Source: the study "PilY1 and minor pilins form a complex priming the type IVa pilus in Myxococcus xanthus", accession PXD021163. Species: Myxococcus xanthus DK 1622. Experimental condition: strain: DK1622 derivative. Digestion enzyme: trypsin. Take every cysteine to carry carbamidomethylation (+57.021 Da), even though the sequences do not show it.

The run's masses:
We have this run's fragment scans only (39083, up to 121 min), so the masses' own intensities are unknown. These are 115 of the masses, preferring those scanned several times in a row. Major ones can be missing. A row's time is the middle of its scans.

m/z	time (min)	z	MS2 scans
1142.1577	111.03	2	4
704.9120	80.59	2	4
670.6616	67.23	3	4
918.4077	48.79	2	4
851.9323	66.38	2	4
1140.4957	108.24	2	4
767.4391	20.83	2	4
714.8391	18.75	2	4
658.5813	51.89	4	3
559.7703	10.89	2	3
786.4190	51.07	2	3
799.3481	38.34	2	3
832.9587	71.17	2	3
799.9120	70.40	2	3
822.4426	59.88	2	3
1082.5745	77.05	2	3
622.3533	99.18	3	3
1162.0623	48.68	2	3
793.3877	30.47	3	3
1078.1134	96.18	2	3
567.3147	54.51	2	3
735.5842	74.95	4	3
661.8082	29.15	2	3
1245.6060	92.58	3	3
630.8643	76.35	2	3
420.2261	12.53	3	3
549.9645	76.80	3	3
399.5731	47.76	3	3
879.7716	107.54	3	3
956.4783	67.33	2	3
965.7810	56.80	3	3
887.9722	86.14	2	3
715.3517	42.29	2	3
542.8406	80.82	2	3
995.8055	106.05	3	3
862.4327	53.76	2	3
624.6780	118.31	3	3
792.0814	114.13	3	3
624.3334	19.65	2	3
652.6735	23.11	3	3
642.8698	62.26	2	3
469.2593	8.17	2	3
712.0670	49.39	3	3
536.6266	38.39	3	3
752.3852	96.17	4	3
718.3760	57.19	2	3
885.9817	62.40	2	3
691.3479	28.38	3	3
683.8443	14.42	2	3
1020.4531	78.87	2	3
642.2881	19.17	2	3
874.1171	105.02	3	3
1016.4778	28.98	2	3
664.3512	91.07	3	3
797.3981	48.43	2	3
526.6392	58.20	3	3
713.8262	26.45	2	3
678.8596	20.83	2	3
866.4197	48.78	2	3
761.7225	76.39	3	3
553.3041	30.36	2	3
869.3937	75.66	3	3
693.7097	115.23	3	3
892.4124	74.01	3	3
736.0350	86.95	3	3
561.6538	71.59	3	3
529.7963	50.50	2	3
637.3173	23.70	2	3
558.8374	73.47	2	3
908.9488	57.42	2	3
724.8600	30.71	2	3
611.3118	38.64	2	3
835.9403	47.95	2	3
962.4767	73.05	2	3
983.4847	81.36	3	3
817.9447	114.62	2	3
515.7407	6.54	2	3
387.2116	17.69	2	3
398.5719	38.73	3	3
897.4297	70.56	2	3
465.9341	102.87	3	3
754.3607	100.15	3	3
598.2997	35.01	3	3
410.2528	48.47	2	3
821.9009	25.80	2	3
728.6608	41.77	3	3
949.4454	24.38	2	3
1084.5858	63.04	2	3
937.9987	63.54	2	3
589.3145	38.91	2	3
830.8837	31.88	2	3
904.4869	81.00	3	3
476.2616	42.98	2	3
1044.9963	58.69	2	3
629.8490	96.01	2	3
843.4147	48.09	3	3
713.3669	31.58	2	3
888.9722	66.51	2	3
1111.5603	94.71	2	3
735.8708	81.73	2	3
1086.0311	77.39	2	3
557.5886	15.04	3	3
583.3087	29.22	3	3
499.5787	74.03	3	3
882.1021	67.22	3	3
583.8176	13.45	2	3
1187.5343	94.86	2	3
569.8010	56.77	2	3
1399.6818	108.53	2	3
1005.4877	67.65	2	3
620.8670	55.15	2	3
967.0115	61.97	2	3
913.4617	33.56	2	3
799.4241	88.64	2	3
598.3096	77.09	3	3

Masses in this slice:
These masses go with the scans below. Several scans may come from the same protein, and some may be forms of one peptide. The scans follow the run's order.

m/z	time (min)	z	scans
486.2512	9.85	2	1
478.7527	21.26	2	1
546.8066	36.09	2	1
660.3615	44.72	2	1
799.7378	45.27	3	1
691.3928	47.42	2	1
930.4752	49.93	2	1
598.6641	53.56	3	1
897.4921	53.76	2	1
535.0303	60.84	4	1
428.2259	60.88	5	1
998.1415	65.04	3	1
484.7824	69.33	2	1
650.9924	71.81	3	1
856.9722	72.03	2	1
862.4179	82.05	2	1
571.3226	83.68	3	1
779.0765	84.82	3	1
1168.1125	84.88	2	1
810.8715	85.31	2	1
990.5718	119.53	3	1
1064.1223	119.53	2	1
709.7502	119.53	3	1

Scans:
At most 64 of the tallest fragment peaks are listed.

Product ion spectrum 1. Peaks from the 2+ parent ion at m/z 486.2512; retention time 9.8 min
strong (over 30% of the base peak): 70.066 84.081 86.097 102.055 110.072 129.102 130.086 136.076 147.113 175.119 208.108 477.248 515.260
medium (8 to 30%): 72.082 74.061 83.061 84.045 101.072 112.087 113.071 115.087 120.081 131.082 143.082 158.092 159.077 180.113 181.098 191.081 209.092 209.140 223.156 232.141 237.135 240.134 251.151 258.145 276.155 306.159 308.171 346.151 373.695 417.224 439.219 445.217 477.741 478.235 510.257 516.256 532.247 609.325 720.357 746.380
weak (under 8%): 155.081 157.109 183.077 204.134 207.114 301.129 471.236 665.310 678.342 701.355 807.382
Putative peptide: QPHVAYEK (prob. 99%)
Annotated peaks: 70.066 is imm(P), 72.082 is imm(V), 84.045 is imm(E-H2O), 84.081 is imm(K-NH3), 101.072 is a1, 102.055 is imm(E), 110.072 is imm(H), 129.102 is y1-H2O, 130.086 is y1-NH3, 136.076 is imm(Y), 147.113 is y1, 208.108 is b2-H2O, 209.092 is b2-NH3, 209.140 is internal HV-CO, 237.135 is internal HV, 258.145 is y2-H2O, 276.155 is y2, 308.171 is internal HVA, 346.151 is b3-NH3, 373.695 is y6^2, 439.219 is y3, 445.217 is b4-NH3, 471.236 is internal HVAY, 477.248 is parent-H2O^2, 477.741 is parent-NH3^2, 510.257 is y4, 516.256 is b5-NH3, 609.325 is y5, 678.342 is b6-H2O, 746.380 is y6, 807.382 is b7-H2O

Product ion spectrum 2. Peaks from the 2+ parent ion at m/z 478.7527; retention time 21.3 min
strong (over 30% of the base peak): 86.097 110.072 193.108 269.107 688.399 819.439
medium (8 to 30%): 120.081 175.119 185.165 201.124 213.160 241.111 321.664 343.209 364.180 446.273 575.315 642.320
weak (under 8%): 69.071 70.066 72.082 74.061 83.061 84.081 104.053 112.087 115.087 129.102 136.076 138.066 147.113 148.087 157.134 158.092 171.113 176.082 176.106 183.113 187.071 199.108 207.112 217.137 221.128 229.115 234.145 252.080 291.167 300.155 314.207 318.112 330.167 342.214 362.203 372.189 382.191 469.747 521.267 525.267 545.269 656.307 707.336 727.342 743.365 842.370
Putative peptide: HMIESLAR (prob. 99%)
Annotated peaks: 86.097 is imm(L/I), 104.053 is imm(M), 110.072 is imm(H), 112.087 is imm(R-NH3), 158.092 is y1-NH3, 175.119 is y1, 183.113 is internal SL-H2O, 201.124 is internal SL, 241.111 is a2, 269.107 is b2, 330.167 is internal IES, 342.214 is y3-NH3, 364.180 is b3-H2O, 382.191 is b3, 446.273 is y4, 469.747 is parent-H2O^2, 575.315 is y5, 688.399 is y6, 819.439 is y7
Probably co-isolated: IDAMYAGSK [z=2] - 147.113 is y1, 234.145 is y2, 291.167 is y3, 300.155 is b3, 362.203 is y4, 525.267 is y5, 656.307 is y6, 727.342 is y7, 842.370 is y8

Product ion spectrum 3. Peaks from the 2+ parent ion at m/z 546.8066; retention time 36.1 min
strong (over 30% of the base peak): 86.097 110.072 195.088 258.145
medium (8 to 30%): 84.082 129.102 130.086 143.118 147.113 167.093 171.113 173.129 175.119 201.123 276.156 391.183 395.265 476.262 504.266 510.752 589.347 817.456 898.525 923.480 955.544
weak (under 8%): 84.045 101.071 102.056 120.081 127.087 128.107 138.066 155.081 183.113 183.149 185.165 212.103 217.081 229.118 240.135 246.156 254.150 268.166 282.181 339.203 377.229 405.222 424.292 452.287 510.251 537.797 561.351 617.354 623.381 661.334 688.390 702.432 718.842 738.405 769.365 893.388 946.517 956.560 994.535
Putative peptide: HGPIALIDEK (prob. 99%)
Annotated peaks: 84.045 is imm(E-H2O), 84.082 is imm(K-NH3), 86.097 is imm(L/I), 102.056 is imm(E), 110.072 is imm(H), 127.087 is internal GP-CO, 129.102 is y1-H2O, 130.086 is y1-NH3, 147.113 is y1, 155.081 is internal GP, 167.093 is a2, 195.088 is b2, 201.123 is internal ID-CO, 229.118 is internal ID, 258.145 is y2-H2O, 268.166 is internal GPI, 276.156 is y2, 282.181 is internal PIA, 339.203 is internal GPIA, 377.229 is a4, 391.183 is y3, 395.265 is internal PIAL, 405.222 is b4, 476.262 is b5, 504.266 is y4, 537.797 is parent-H2O^2, 561.351 is a6, 589.347 is b6, 617.354 is y5, 623.381 is internal PIALID, 688.390 is y6, 702.432 is b7, 817.456 is b8, 898.525 is y8, 955.544 is y9

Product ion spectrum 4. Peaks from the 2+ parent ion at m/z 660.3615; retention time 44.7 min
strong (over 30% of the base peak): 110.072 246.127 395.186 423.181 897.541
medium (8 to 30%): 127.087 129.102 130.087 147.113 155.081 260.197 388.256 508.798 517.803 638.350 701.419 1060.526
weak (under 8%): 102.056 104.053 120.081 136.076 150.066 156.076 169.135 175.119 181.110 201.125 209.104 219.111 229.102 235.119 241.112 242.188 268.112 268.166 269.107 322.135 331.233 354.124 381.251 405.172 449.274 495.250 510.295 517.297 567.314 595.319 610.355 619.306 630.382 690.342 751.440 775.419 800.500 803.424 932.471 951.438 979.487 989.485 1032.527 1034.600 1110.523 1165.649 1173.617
Putative peptide: GPMHPVALEGALK (prob. 99%)
Annotated peaks: 102.056 is imm(E), 104.053 is imm(M), 110.072 is imm(H), 127.087 is a2, 129.102 is y1-H2O, 130.087 is y1-NH3, 147.113 is y1, 155.081 is b2, 229.102 is internal PM, 235.119 is internal HP, 241.112 is internal MH-CO, 242.188 is y2-H2O, 260.197 is y2, 268.112 is b3-H2O, 268.166 is internal PVA, 269.107 is internal MH, 331.233 is y3, 381.251 is internal PVAL, 388.256 is y4, 395.186 is a4, 405.172 is b4-H2O, 423.181 is b4, 449.274 is y9^2, 495.250 is b10^2, 508.798 is y10-H2O^2, 510.295 is internal PVALE, 517.297 is y5, 517.803 is y10^2, 567.314 is internal PVALEG, 619.306 is b6, 630.382 is y6, 690.342 is b7, 701.419 is y7, 803.424 is b8, 897.541 is y9, 932.471 is b9, 989.485 is b10, 1032.527 is a11, 1034.600 is y10, 1060.526 is b11, 1165.649 is y11, 1173.617 is b12

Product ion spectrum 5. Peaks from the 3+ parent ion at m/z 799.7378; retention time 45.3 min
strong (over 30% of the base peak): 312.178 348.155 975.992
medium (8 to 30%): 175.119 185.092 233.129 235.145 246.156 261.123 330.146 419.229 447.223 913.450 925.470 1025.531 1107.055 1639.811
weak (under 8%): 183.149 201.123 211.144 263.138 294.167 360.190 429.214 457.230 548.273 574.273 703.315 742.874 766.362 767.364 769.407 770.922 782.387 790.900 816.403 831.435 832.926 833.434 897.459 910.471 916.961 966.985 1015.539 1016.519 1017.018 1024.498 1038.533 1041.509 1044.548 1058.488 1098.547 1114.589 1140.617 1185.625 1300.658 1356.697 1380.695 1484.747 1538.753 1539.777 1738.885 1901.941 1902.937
Putative peptide: SPYVTGQQRPIEQPIEFDHR (prob. 99%)
Annotated peaks: 175.119 is y1, 183.149 is internal PI-CO, 185.092 is b2, 201.123 is internal VT, 211.144 is internal PI, 233.129 is internal PY-CO, 235.145 is internal YV-CO, 261.123 is internal PY, 263.138 is internal YV, 294.167 is y2-H2O, 312.178 is y2, 330.146 is b3-H2O, 348.155 is b3, 360.190 is internal PYV, 419.229 is a4, 429.214 is b4-H2O, 447.223 is b4, 457.230 is y7^2, 548.273 is b5, 574.273 is y4, 703.315 is y5, 742.874 is b13^2, 816.403 is y6, 832.926 is y13^2, 833.434 is y13^2 iso1, 913.450 is y7, 916.961 is y15-NH3^2, 925.470 is y15^2, 966.985 is y16-H2O^2, 975.992 is y16^2, 1016.519 is y17-H2O^2, 1017.018 is y17-NH3^2, 1025.531 is y17^2, 1041.509 is y8, 1098.547 is y18-NH3^2, 1107.055 is y18^2, 1356.697 is b12, 1380.695 is y11, 1484.747 is b13

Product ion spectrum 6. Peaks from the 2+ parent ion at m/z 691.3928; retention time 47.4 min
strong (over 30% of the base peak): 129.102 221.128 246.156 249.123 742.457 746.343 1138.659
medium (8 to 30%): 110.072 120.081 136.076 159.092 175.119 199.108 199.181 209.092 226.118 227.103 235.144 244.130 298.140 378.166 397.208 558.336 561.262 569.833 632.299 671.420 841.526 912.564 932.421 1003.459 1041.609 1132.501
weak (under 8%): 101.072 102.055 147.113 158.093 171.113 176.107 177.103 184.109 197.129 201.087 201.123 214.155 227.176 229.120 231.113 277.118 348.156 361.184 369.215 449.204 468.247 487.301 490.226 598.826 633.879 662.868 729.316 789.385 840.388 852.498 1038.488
Putative peptide: DKPEAVALAAQIR (prob. 99%)
Annotated peaks: 101.072 is imm(Q), 102.055 is imm(E), 158.093 is y1-NH3, 175.119 is y1, 226.118 is b2-H2O, 227.103 is b2-NH3, 244.130 is b2, 298.140 is internal PEA, 397.208 is internal PEAV, 468.247 is internal PEAVA, 487.301 is y4, 558.336 is y5, 569.833 is y11^2, 633.879 is y12^2, 671.420 is y6, 742.457 is y7, 841.526 is y8, 912.564 is y9, 1041.609 is y10, 1138.659 is y11
Probably co-isolated: TFEAWNAAEDAR [z=2] - 246.156 is y2, 249.123 is b2, 361.184 is y3, 378.166 is b3, 449.204 is b4, 490.226 is y4, 561.262 is y5, 632.299 is y6, 746.343 is y7, 932.421 is y8, 1003.459 is y9, 1132.501 is y10

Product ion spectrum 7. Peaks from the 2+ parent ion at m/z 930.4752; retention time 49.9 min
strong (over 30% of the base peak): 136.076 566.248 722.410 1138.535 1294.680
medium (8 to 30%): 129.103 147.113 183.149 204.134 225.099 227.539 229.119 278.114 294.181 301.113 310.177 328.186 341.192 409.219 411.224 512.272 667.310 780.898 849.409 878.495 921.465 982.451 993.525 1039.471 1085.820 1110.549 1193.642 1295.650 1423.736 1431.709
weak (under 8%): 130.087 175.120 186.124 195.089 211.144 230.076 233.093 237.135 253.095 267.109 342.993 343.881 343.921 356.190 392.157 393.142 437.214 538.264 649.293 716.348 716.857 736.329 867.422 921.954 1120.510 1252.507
Putative peptide: IADHETSIDGVPITTYK (prob. 99%)
Annotated peaks: 129.103 is y1-H2O, 130.087 is y1-NH3, 136.076 is imm(Y), 147.113 is y1, 183.149 is internal PI-CO, 211.144 is internal PI, 225.099 is internal DH-CO, 229.119 is internal ID, 253.095 is internal DH, 267.109 is internal HE, 310.177 is y2, 409.219 is a4, 411.224 is y3, 437.214 is b4, 512.272 is y4, 538.264 is a5, 566.248 is b5, 649.293 is b6-H2O, 667.310 is b6, 722.410 is y6, 736.329 is b7-H2O, 780.898 is y14^2, 849.409 is b8-H2O, 867.422 is b8, 878.495 is y8, 921.465 is parent-H2O^2, 921.954 is parent-NH3^2, 982.451 is b9, 993.525 is y9, 1039.471 is b10, 1110.549 is a11, 1138.535 is b11, 1193.642 is y11, 1294.680 is y12, 1423.736 is y13, 1431.709 is b14-H2O

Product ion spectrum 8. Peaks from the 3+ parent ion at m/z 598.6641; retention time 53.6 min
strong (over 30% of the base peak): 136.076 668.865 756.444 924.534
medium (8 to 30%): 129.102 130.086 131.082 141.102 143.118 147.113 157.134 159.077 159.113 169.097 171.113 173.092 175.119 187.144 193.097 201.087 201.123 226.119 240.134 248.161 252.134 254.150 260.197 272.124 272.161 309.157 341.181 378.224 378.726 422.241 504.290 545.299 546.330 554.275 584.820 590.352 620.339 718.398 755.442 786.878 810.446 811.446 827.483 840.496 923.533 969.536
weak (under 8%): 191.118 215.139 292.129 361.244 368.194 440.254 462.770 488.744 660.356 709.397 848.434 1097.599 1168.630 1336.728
Putative peptide: GTLSVPAAQEHLTQLTK (prob. 99%)
Annotated peaks: 129.102 is y1-H2O, 130.086 is y1-NH3, 131.082 is a2, 147.113 is y1, 159.077 is b2, 240.134 is internal PAA, 248.161 is y2, 254.150 is b3-H2O, 272.161 is b3, 341.181 is b4-H2O, 361.244 is y3, 368.194 is internal PAAQ, 440.254 is b5-H2O, 584.820 is y10^2, 590.352 is y5, 620.339 is y11^2, 660.356 is y12-NH3^2, 668.865 is y12^2, 709.397 is y13-H2O^2, 718.398 is y13^2, 840.496 is y7, 969.536 is y8, 1097.599 is y9, 1168.630 is y10, 1336.728 is y12

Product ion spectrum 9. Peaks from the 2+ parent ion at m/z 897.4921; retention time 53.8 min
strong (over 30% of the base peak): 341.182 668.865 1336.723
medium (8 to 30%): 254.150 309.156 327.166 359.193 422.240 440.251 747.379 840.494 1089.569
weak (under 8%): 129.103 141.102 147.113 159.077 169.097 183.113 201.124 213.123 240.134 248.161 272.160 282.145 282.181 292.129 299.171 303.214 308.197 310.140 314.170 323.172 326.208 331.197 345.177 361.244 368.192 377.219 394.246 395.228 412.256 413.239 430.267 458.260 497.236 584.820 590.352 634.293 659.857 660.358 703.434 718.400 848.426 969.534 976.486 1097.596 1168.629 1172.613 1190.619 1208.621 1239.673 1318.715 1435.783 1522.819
Same neutral mass as scan 8, in a different charge state and at about the same time. The peaks in common include scan 8's y7, y8, y9, y10, y10^2, y12, y12^2 and y13^2.
Putative peptide: GTLSVPAAQEHLTQLTK (prob. 99%)
Annotated peaks: 129.103 is y1-H2O, 141.102 is internal PA-CO, 147.113 is y1, 159.077 is b2, 169.097 is internal PA, 183.113 is internal LS-H2O, 201.124 is internal LS, 240.134 is internal PAA, 248.161 is y2, 254.150 is b3-H2O, 272.160 is b3, 331.197 is a4, 341.182 is b4-H2O, 359.193 is b4, 361.244 is y3, 368.192 is internal PAAQ, 430.267 is a5, 440.251 is b5-H2O, 458.260 is b5, 497.236 is internal PAAQE, 584.820 is y10^2, 590.352 is y5, 634.293 is internal PAAQEH, 659.857 is y12-H2O^2, 660.358 is y12-NH3^2, 668.865 is y12^2, 703.434 is y6, 718.400 is y13^2, 840.494 is y7, 969.534 is y8, 1097.596 is y9, 1168.629 is y10, 1239.673 is y11, 1318.715 is y12-H2O, 1336.723 is y12, 1435.783 is y13, 1522.819 is y14

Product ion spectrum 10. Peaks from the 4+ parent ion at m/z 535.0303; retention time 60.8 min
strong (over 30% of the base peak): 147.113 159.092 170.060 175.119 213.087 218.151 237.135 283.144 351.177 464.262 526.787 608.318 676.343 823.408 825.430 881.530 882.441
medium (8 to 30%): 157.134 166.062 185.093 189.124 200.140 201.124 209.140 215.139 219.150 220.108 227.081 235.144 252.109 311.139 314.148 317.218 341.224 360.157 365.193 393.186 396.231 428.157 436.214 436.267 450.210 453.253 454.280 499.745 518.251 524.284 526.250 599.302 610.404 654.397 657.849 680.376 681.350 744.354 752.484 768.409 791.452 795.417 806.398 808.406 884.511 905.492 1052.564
Putative peptide: VHNLPDFVYFNHSIHVAK (prob. 99%)
Annotated peaks: 147.113 is y1, 185.093 is internal PD-CO, 200.140 is y2-H2O, 201.124 is y2-NH3, 209.140 is a2, 213.087 is internal PD, 218.151 is y2, 237.135 is b2, 252.109 is internal HN, 283.144 is internal YF-CO, 311.139 is internal YF, 317.218 is y3, 351.177 is b3, 360.157 is internal PDF, 365.193 is internal HNL, 396.231 is y7^2, 436.267 is y4-H2O, 453.253 is y8^2, 454.280 is y4, 464.262 is b4, 526.787 is y9^2, 608.318 is y10^2, 654.397 is y6, 657.849 is y11^2, 676.343 is b6, 791.452 is y7, 795.417 is a7, 823.408 is b7, 905.492 is y8, 1052.564 is y9

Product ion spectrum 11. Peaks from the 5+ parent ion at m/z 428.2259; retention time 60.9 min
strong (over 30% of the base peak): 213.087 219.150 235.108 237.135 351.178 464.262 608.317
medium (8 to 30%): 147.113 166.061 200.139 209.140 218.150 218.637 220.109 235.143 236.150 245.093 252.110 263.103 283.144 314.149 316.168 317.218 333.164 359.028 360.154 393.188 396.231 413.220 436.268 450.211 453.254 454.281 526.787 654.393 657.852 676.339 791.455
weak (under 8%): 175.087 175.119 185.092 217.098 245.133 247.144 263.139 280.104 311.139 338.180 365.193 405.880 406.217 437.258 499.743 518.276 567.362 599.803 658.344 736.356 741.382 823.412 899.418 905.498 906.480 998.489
Same neutral mass as scan 10, in a different charge state and at about the same time. The peaks in common include scan 10's y6, y7, y7^2, y8, y8^2, y9^2, y10^2 and y11^2.
Putative peptide: VHNLPDFVYFNHSIHVAK (prob. 99%)
Annotated peaks: 147.113 is y1, 185.092 is internal PD-CO, 200.139 is y2-H2O, 209.140 is a2, 213.087 is internal PD, 218.150 is y2, 219.150 is internal FV-CO, 235.108 is internal DF-CO, 235.143 is internal VY-CO, 237.135 is b2, 247.144 is internal FV, 252.110 is internal HN, 263.103 is internal DF, 263.139 is internal VY, 283.144 is internal YF-CO, 311.139 is internal YF, 317.218 is y3, 333.164 is b3-H2O, 338.180 is internal HSI, 351.178 is b3, 360.154 is internal PDF, 365.193 is internal HNL, 396.231 is y7^2, 405.880 is y10^3, 406.217 is y10^3 iso1, 436.268 is y4-H2O, 453.254 is y8^2, 454.281 is y4, 464.262 is b4, 518.276 is y9-NH3^2, 526.787 is y9^2, 567.362 is y5, 599.803 is y10-NH3^2, 608.317 is y10^2, 654.393 is y6, 657.852 is y11^2, 676.339 is b6, 791.455 is y7, 823.412 is b7, 905.498 is y8

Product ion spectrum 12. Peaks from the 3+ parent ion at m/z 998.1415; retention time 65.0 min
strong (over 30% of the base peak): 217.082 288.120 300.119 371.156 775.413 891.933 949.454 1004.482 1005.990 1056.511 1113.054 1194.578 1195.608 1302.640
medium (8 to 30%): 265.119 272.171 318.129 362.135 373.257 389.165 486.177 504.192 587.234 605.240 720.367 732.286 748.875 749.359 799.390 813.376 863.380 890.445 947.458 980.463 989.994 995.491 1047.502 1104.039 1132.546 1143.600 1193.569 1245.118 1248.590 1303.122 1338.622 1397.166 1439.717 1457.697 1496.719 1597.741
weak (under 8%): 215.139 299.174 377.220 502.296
Putative peptide: SETADTYLTIDGQTGHGLQGGDCIEVVR (prob. 99%)
Annotated peaks: 215.139 is internal LT, 217.082 is b2, 265.119 is internal TY, 288.120 is internal TAD, 300.119 is b3-H2O, 318.129 is b3, 371.156 is b4-H2O, 373.257 is y3, 389.165 is b4, 486.177 is b5-H2O, 502.296 is y4, 504.192 is b5, 587.234 is b6-H2O, 605.240 is b6, 720.367 is y13^2, 748.875 is y14^2, 775.413 is y6, 799.390 is y15^2, 863.380 is b8-H2O, 890.445 is y7, 891.933 is y17^2, 947.458 is y8, 949.454 is y18^2, 1004.482 is y9, 1005.990 is y19^2, 1047.502 is y20-H2O^2, 1056.511 is y20^2, 1104.039 is y21-H2O^2, 1113.054 is y21^2, 1132.546 is y10, 1194.578 is y22^2, 1245.118 is y23^2, 1302.640 is y12, 1439.717 is y13, 1496.719 is y14

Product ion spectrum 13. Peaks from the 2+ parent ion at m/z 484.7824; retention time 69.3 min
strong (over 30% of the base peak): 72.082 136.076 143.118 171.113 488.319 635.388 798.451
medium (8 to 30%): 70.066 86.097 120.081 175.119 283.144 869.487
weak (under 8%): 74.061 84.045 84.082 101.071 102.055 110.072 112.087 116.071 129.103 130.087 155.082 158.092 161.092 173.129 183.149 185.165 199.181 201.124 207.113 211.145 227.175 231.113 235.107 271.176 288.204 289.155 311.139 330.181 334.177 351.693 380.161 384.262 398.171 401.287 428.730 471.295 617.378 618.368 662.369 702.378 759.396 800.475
Putative peptide: VAYFSILR (prob. 99%)
Annotated peaks: 72.082 is imm(V), 86.097 is imm(L/I), 112.087 is imm(R-NH3), 120.081 is imm(F), 136.076 is imm(Y), 143.118 is a2, 158.092 is y1-NH3, 171.113 is b2, 173.129 is internal SI-CO, 175.119 is y1, 199.181 is internal IL-CO, 201.124 is internal SI, 207.113 is internal AY-CO, 227.175 is internal IL, 235.107 is internal AY, 271.176 is y2-NH3, 283.144 is internal YF-CO, 288.204 is y2, 311.139 is internal YF, 334.177 is b3, 380.161 is internal YFS-H2O, 384.262 is y3-NH3, 398.171 is internal YFS, 401.287 is y3, 471.295 is y4-NH3, 488.319 is y4, 617.378 is y5-H2O, 635.388 is y5, 798.451 is y6, 869.487 is y7

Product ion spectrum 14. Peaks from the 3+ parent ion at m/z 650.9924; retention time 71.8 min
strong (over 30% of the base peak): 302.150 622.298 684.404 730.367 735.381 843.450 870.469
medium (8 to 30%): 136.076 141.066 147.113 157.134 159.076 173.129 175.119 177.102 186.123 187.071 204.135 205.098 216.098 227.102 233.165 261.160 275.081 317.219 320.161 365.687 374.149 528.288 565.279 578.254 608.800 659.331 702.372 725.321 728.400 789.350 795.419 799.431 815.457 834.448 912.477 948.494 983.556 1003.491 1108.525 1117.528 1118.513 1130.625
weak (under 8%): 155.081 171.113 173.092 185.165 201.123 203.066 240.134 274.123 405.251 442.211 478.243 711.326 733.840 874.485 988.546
Putative peptide: ARGATAMAICNVIGSAMTR (prob. 99%)
Annotated peaks: 175.119 is y1, 216.098 is internal GSA, 274.123 is internal AMA, 365.687 is b8^2, 374.149 is internal CNV, 478.243 is y4, 528.288 is b6, 565.279 is y5, 608.800 is b12^2, 622.298 is y6, 659.331 is b7, 702.372 is a8, 730.367 is b8, 735.381 is y7, 815.457 is a9, 834.448 is y8, 843.450 is b9, 948.494 is y9, 1003.491 is b10, 1108.525 is y10, 1117.528 is b11
Probably co-isolated: ATFIADPEGIIR [z=2] - 173.092 is b2, 320.161 is b3, 684.404 is y6, 799.431 is y7, 870.469 is y8, 983.556 is y9, 1130.625 is y10

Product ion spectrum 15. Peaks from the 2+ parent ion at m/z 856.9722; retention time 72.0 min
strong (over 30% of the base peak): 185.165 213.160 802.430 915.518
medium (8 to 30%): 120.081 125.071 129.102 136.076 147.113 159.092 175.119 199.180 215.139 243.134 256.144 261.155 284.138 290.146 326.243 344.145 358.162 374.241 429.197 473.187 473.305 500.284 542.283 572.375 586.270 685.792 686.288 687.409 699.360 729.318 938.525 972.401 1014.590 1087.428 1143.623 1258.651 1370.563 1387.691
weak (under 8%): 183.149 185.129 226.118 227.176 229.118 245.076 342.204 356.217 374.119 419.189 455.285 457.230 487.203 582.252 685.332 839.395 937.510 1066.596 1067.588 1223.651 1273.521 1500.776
Putative peptide: VLIEDEVLN[Deamidated]DVVINK (prob. 99%)
Annotated peaks: 129.102 is y1-H2O, 147.113 is y1, 185.165 is a2, 199.180 is internal LI-CO, 213.160 is b2, 215.139 is internal IE-CO, 227.176 is internal LI, 229.118 is internal EV, 243.134 is internal IE, 245.076 is internal ED, 261.155 is y2, 326.243 is b3, 342.204 is internal EVL, 344.145 is internal DEV, 356.217 is internal LIE, 358.162 is internal IED, 374.119 is internal EDE, 374.241 is y3, 429.197 is internal N[Deamidated]DVV, 455.285 is b4, 457.230 is internal DEVL, 473.187 is internal EDEV, 473.305 is y4, 487.203 is internal IEDE, 572.375 is y5, 687.409 is y6, 699.360 is b6, 802.430 is y7, 915.518 is y8, 1014.590 is y9, 1143.623 is y10, 1258.651 is y11, 1387.691 is y12, 1500.776 is y13

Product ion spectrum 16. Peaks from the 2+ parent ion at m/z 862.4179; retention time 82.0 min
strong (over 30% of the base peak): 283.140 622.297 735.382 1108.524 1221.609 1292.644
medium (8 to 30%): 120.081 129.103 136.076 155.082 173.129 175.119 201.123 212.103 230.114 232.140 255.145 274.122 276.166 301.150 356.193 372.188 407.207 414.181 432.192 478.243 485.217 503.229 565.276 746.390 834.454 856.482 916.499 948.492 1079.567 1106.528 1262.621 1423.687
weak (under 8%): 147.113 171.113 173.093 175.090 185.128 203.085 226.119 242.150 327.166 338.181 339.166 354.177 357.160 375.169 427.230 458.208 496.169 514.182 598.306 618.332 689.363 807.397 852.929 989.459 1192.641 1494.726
Relative to scan 14, the neutral mass is about 227.13 Da lighter. Recurring here: that scan's y1, y4, y5, y6, y7, y8, y9 and y10. Shifted by that mass: that scan's b6 to 301.150 (b4 here), b7 to 432.192 (b5 here), b8 to 503.229 (b6 here).
Putative peptide: GATAMAICNVIGSAMTR (prob. 99%)
Annotated peaks: 155.082 is internal AT-H2O, 171.113 is internal IG, 173.093 is internal AT, 175.090 is internal AM-CO, 175.119 is y1, 185.128 is internal AI, 203.085 is internal AM, 212.103 is b3-H2O, 230.114 is b3, 274.122 is internal IC, 276.166 is y2, 283.140 is b4-H2O, 301.150 is b4, 375.169 is internal ATAM, 407.207 is y3, 414.181 is b5-H2O, 432.192 is b5, 478.243 is y4, 485.217 is b6-H2O, 503.229 is b6, 565.276 is y5, 598.306 is b7-H2O, 622.297 is y6, 735.382 is y7, 834.454 is y8, 948.492 is y9, 989.459 is b10, 1108.524 is y10, 1221.609 is y11, 1292.644 is y12, 1423.687 is y13, 1494.726 is y14

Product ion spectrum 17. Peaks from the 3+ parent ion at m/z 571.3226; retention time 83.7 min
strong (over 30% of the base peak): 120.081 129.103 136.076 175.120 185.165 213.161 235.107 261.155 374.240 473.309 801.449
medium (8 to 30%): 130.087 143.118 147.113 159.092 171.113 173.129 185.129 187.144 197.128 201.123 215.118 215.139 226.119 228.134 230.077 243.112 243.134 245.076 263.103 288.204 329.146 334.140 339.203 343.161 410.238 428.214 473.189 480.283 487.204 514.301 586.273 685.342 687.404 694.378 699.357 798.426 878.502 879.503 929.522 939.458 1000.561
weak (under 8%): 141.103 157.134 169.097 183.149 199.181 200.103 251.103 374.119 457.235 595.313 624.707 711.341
Relative to scan 15, the neutral mass is about 0.98 Da lighter. The peaks in common include scan 15's b2, b6, y1, y2, y3, y4 and y6. Shifted by that mass: scan 15's y7 to 801.449.
Putative peptide: VLIEDEVLNDVVINK (prob. 99%)
Annotated peaks: 129.103 is y1-H2O, 130.087 is y1-NH3, 147.113 is y1, 185.165 is a2, 213.161 is b2, 261.155 is y2, 329.146 is internal NDV, 343.161 is internal LND, 374.119 is internal EDE, 374.240 is y3, 428.214 is internal NDVV, 473.189 is internal EDEV, 473.309 is y4, 487.204 is internal IEDE, 685.342 is y12-NH3^2, 687.404 is y6, 699.357 is b6, 798.426 is b7, 801.449 is y7

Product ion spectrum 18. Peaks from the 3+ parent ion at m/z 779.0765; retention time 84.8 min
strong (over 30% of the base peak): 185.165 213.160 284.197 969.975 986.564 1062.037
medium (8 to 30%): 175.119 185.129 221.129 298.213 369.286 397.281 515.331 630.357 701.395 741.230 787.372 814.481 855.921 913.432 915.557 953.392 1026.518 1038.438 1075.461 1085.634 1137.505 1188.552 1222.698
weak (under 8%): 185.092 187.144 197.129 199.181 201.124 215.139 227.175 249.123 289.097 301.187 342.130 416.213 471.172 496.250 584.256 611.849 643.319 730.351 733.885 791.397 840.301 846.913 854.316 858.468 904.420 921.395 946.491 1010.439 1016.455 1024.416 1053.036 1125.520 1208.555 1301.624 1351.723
Putative peptide: VIAIIDEDDEHVATLADQVIR (prob. 99%)
Annotated peaks: 175.119 is y1, 185.129 is internal IA, 185.165 is a2, 187.144 is internal TL-CO, 197.129 is internal TL-H2O, 199.181 is internal II-CO, 213.160 is b2, 215.139 is internal TL, 227.175 is internal II, 284.197 is b3, 298.213 is internal IAI, 369.286 is a4, 397.281 is b4, 515.331 is y4, 611.849 is y11^2, 630.357 is y5, 701.395 is y6, 733.885 is y13^2, 791.397 is y14^2, 814.481 is y7, 846.913 is y15-H2O^2, 855.921 is y15^2, 904.420 is y16-H2O^2, 913.432 is y16^2, 969.975 is y17^2, 986.564 is y9, 1026.518 is y18^2, 1053.036 is y19-H2O^2, 1062.037 is y19^2, 1085.634 is y10, 1222.698 is y11, 1351.723 is y12
Probably co-isolated: TFTTPEDEILLCQGSFSAYR [z=3] - 249.123 is b2, 496.250 is y4, 643.319 is y5, 730.351 is y6, 787.372 is y7, 1075.461 is y9, 1188.552 is y10, 1301.624 is y11

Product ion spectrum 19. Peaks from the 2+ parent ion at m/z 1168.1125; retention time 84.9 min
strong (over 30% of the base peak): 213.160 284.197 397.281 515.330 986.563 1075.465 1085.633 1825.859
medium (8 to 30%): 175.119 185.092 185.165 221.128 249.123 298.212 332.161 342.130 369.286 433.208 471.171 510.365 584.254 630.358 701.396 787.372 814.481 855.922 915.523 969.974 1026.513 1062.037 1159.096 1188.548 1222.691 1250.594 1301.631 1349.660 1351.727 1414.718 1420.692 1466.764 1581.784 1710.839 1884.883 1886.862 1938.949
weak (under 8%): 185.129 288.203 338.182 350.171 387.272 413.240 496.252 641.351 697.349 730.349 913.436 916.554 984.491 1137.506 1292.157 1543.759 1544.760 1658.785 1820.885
The same neutral mass as scan 18, in a different charge state and at about the same time. Shared peaks include that scan's y10, y11, y12, y15^2, y16^2, y17^2, y18^2 and y19^2.
Putative peptide: VIAIIDEDDEHVATLADQVIR (prob. 99%)
Annotated peaks: 175.119 is y1, 185.129 is internal IA, 185.165 is a2, 213.160 is b2, 284.197 is b3, 288.203 is y2, 298.212 is internal IAI, 369.286 is a4, 387.272 is y3, 397.281 is b4, 413.240 is internal AIID, 510.365 is b5, 515.330 is y4, 630.358 is y5, 701.396 is y6, 814.481 is y7, 855.922 is y15^2, 913.436 is y16^2, 915.523 is y8, 969.974 is y17^2, 984.491 is b9, 986.563 is y9, 1026.513 is y18^2, 1062.037 is y19^2, 1085.633 is y10, 1159.096 is parent-H2O^2, 1222.691 is y11, 1250.594 is b11, 1349.660 is b12, 1351.727 is y12, 1420.692 is b13, 1466.764 is y13, 1581.784 is y14, 1710.839 is y15, 1820.885 is b17, 1825.859 is y16, 1938.949 is y17
Probably co-isolated: TFTTPEDEILLCQGSFSAYR [z=2] - 249.123 is b2, 338.182 is y2, 350.171 is b3, 496.252 is y4, 730.349 is y6, 787.372 is y7, 1075.465 is y9, 1188.548 is y10, 1301.631 is y11, 1414.718 is y12, 1543.759 is y13, 1658.785 is y14, 1884.883 is y16

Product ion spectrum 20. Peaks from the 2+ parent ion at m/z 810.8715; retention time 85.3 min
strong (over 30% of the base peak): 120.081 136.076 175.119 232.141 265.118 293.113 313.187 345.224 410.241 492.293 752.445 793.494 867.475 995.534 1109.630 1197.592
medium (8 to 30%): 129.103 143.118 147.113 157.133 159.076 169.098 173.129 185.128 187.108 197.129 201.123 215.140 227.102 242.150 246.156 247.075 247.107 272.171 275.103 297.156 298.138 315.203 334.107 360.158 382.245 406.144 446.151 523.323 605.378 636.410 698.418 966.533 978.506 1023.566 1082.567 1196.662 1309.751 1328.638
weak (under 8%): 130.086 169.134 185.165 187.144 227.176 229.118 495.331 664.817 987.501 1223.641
Putative peptide: EYMDSQDFLFLGR (prob. 99%)
Annotated peaks: 120.081 is imm(F), 136.076 is imm(Y), 175.119 is y1, 232.141 is y2, 247.075 is internal MD, 265.118 is a2, 275.103 is b2-H2O, 293.113 is b2, 334.107 is internal MDS, 345.224 is y3, 406.144 is b3-H2O, 446.151 is internal DSQD, 492.293 is y4, 605.378 is y5, 664.817 is y11^2, 752.445 is y6, 867.475 is y7, 978.506 is y8-NH3, 995.534 is y8, 1082.567 is y9, 1197.592 is y10, 1328.638 is y11
Probably co-isolated: AIQLSPGGSIPELLAR [z=2] - 185.128 is b2, 246.156 is y2, 313.187 is b3, 698.418 is y6, 1109.630 is y11, 1196.662 is y12, 1309.751 is y13

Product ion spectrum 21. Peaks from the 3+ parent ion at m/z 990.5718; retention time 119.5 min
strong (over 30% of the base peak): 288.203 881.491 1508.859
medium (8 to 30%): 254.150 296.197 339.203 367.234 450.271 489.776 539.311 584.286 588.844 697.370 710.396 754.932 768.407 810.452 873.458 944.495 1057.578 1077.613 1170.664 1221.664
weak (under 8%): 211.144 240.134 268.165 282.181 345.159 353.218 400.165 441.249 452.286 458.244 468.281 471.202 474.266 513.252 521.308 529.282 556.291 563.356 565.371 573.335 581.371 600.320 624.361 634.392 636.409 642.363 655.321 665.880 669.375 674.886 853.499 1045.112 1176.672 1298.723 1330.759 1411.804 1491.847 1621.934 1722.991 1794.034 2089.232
Putative peptide: IPAACALLAPVVATIPLQLLAYHVADLR (prob. 65%); else PIAACALLAPVVATIPLQLLAYHVADLR (prob. 35%)
These differ by one swap of neighbours.
Annotated peaks (best match): 211.144 is b2, 240.134 is internal PAA, 268.165 is internal APV, 282.181 is b3, 288.203 is y2, 296.197 is internal PVV, 339.203 is internal PLQ, 345.159 is internal CAL, 353.218 is b4, 367.234 is internal APVV, 400.165 is internal PAAC, 452.286 is internal IPLQ, 458.244 is internal CALL, 468.281 is internal PVVAT, 471.202 is internal PAACA, 474.266 is y4, 513.252 is b5, 556.291 is a6, 565.371 is internal PLQLL, 573.335 is y5, 584.286 is b6, 636.409 is internal PLQLLA, 669.375 is a7, 697.370 is b7, 710.396 is y6, 754.932 is y13^2, 810.452 is b8, 853.499 is a9, 873.458 is y7, 881.491 is b9, 944.495 is y8, 1045.112 is y19^2, 1057.578 is y9, 1077.613 is b11, 1170.664 is y10, 1176.672 is b12, 1298.723 is y11, 1330.759 is b14-H2O, 1411.804 is y12, 1508.859 is y13, 1621.934 is y14, 1722.991 is y15, 1794.034 is y16, 2089.232 is y19

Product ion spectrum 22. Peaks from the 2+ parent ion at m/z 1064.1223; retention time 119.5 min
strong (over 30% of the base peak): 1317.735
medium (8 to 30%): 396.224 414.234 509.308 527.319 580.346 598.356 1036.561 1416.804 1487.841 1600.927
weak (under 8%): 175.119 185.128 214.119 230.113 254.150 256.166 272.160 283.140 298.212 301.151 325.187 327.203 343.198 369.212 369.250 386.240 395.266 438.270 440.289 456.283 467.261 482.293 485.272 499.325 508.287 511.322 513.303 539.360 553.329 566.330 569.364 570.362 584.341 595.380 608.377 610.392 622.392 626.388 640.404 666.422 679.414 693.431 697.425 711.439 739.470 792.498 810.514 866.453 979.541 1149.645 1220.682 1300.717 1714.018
Putative peptide: LSAAALLAVPAIGIGGLMAYVR (prob. 98%)
Annotated peaks: 175.119 is y1, 185.128 is internal AL, 214.119 is internal AAA, 230.113 is internal SAA, 254.150 is b3-H2O, 256.166 is internal AAL, 272.160 is b3, 298.212 is internal ALL, 301.151 is internal SAAA, 325.187 is b4-H2O, 327.203 is internal AAAL, 343.198 is b4, 369.250 is internal AALL, 386.240 is a5, 396.224 is b5-H2O, 414.234 is b5, 499.325 is a6, 508.287 is y4, 509.308 is b6-H2O, 527.319 is b6, 622.392 is b7-H2O, 640.404 is b7, 693.431 is b8-H2O, 711.439 is b8, 792.498 is b9-H2O, 810.514 is b9, 866.453 is y8, 979.541 is y9, 1036.561 is y10, 1149.645 is y11, 1220.682 is y12, 1300.717 is y13-NH3, 1317.735 is y13, 1416.804 is y14, 1487.841 is y15, 1600.927 is y16, 1714.018 is y17

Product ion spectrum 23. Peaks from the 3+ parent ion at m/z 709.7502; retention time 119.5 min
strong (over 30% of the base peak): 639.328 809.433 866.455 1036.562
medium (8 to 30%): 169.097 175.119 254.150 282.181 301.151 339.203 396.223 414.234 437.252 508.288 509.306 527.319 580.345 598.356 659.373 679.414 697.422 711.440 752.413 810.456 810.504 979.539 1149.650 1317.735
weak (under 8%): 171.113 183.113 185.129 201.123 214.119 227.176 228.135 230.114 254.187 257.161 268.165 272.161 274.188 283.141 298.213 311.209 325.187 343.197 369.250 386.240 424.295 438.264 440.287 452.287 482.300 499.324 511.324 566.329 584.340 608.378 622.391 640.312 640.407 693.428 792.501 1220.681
The same neutral mass as scan 22, in a different charge state and at about the same time. Shared peaks include that scan's y1, y4, y8, y9, y10, y11, y12 and y13.
Putative peptide: LSAAALLAVPAIGIGGLMAYVR (prob. 99%)
Annotated peaks: 169.097 is internal PA, 171.113 is internal AV, 175.119 is y1, 183.113 is b2-H2O, 185.129 is internal AL, 201.123 is b2, 214.119 is internal AAA, 227.176 is internal LL, 228.135 is internal GIG, 230.114 is internal SAA, 254.150 is b3-H2O, 257.161 is y2-NH3, 268.165 is internal AVP, 272.161 is b3, 274.188 is y2, 282.181 is internal PAI, 298.213 is internal ALL, 301.151 is internal SAAA, 325.187 is b4-H2O, 339.203 is internal AVPA, 343.197 is b4, 369.250 is internal AALL, 386.240 is a5, 396.223 is b5-H2O, 414.234 is b5, 437.252 is y3, 452.287 is internal PAIGI, 499.324 is a6, 508.288 is y4, 509.306 is b6-H2O, 527.319 is b6, 622.391 is b7-H2O, 639.328 is y5, 640.407 is b7, 659.373 is y13^2, 693.428 is b8-H2O, 711.440 is b8, 752.413 is y6, 792.501 is b9-H2O, 809.433 is y7, 810.504 is b9, 866.455 is y8, 979.539 is y9, 1036.562 is y10, 1149.650 is y11, 1220.681 is y12, 1317.735 is y13

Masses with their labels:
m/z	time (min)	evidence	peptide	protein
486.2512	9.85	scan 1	QPHVAYEK	glmS
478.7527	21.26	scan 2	HMIESLAR	glmS
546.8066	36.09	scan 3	HGPIALIDEK	glmS
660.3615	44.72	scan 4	GPMHPVALEGALK	glmS
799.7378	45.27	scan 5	SPYVTGQQRPIEQPIEFDHR	Cytochrome c (Q1CZG0)
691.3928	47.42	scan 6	DKPEAVALAAQIR	nadK
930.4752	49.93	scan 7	IADHETSIDGVPITTYK	nadK
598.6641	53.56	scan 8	GTLSVPAAQEHLTQLTK	glmS
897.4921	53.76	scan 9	GTLSVPAAQEHLTQLTK	glmS
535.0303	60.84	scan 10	VHNLPDFVYFNHSIHVAK	Cytochrome c (Q1CZG0)
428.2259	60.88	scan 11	VHNLPDFVYFNHSIHVAK	Cytochrome c (Q1CZG0)
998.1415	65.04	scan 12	SETADTYLTIDGQTGHGLQGGDCIEVVR	nadK
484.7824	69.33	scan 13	VAYFSILR	nadK
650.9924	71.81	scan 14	ARGATAMAICNVIGSAMTR	glmS
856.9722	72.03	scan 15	VLIEDEVLN[Deamidated]DVVINK	nadK
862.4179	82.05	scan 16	GATAMAICNVIGSAMTR	glmS
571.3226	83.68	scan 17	VLIEDEVLNDVVINK	nadK
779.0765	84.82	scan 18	VIAIIDEDDEHVATLADQVIR	glmS
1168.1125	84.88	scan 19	VIAIIDEDDEHVATLADQVIR	glmS
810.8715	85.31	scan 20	EYMDSQDFLFLGR	glmS
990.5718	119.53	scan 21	IPAACALLAPVVATIPLQLLAYHVADLR (uncertain)	glmS, if the peptide is right
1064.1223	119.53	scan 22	LSAAALLAVPAIGIGGLMAYVR	Cytochrome c (Q1CZG0)
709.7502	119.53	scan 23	LSAAALLAVPAIGIGGLMAYVR	Cytochrome c (Q1CZG0)

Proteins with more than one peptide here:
- Scans 1, 2, 3, 4, 8, 9, 14, 16, 18, 19 and 20: 9 peptides of Glutamine--fructose-6-phosphate aminotransferase [isomerizing] (glmS, Q1DCI0). These scans cover residues 313-320, 365-383, 424-440, 461-486, 505-514, 524-531 and 546-566 of its 611 residues. Scan 21 may belong here too.
- Scans 5, 10, 11, 22 and 23: 3 peptides of Cytochrome c (MXAN_6078, Q1CZG0). These scans cover residues 16-57 and 120-137 of its 220 residues.
- Scans 6, 7, 12, 13, 15 and 17: 5 peptides of NAD kinase (nadK, Q1D1G0). These scans cover residues 35-47, 154-168, 174-190, 250-277 and 290-297 of its 305 residues.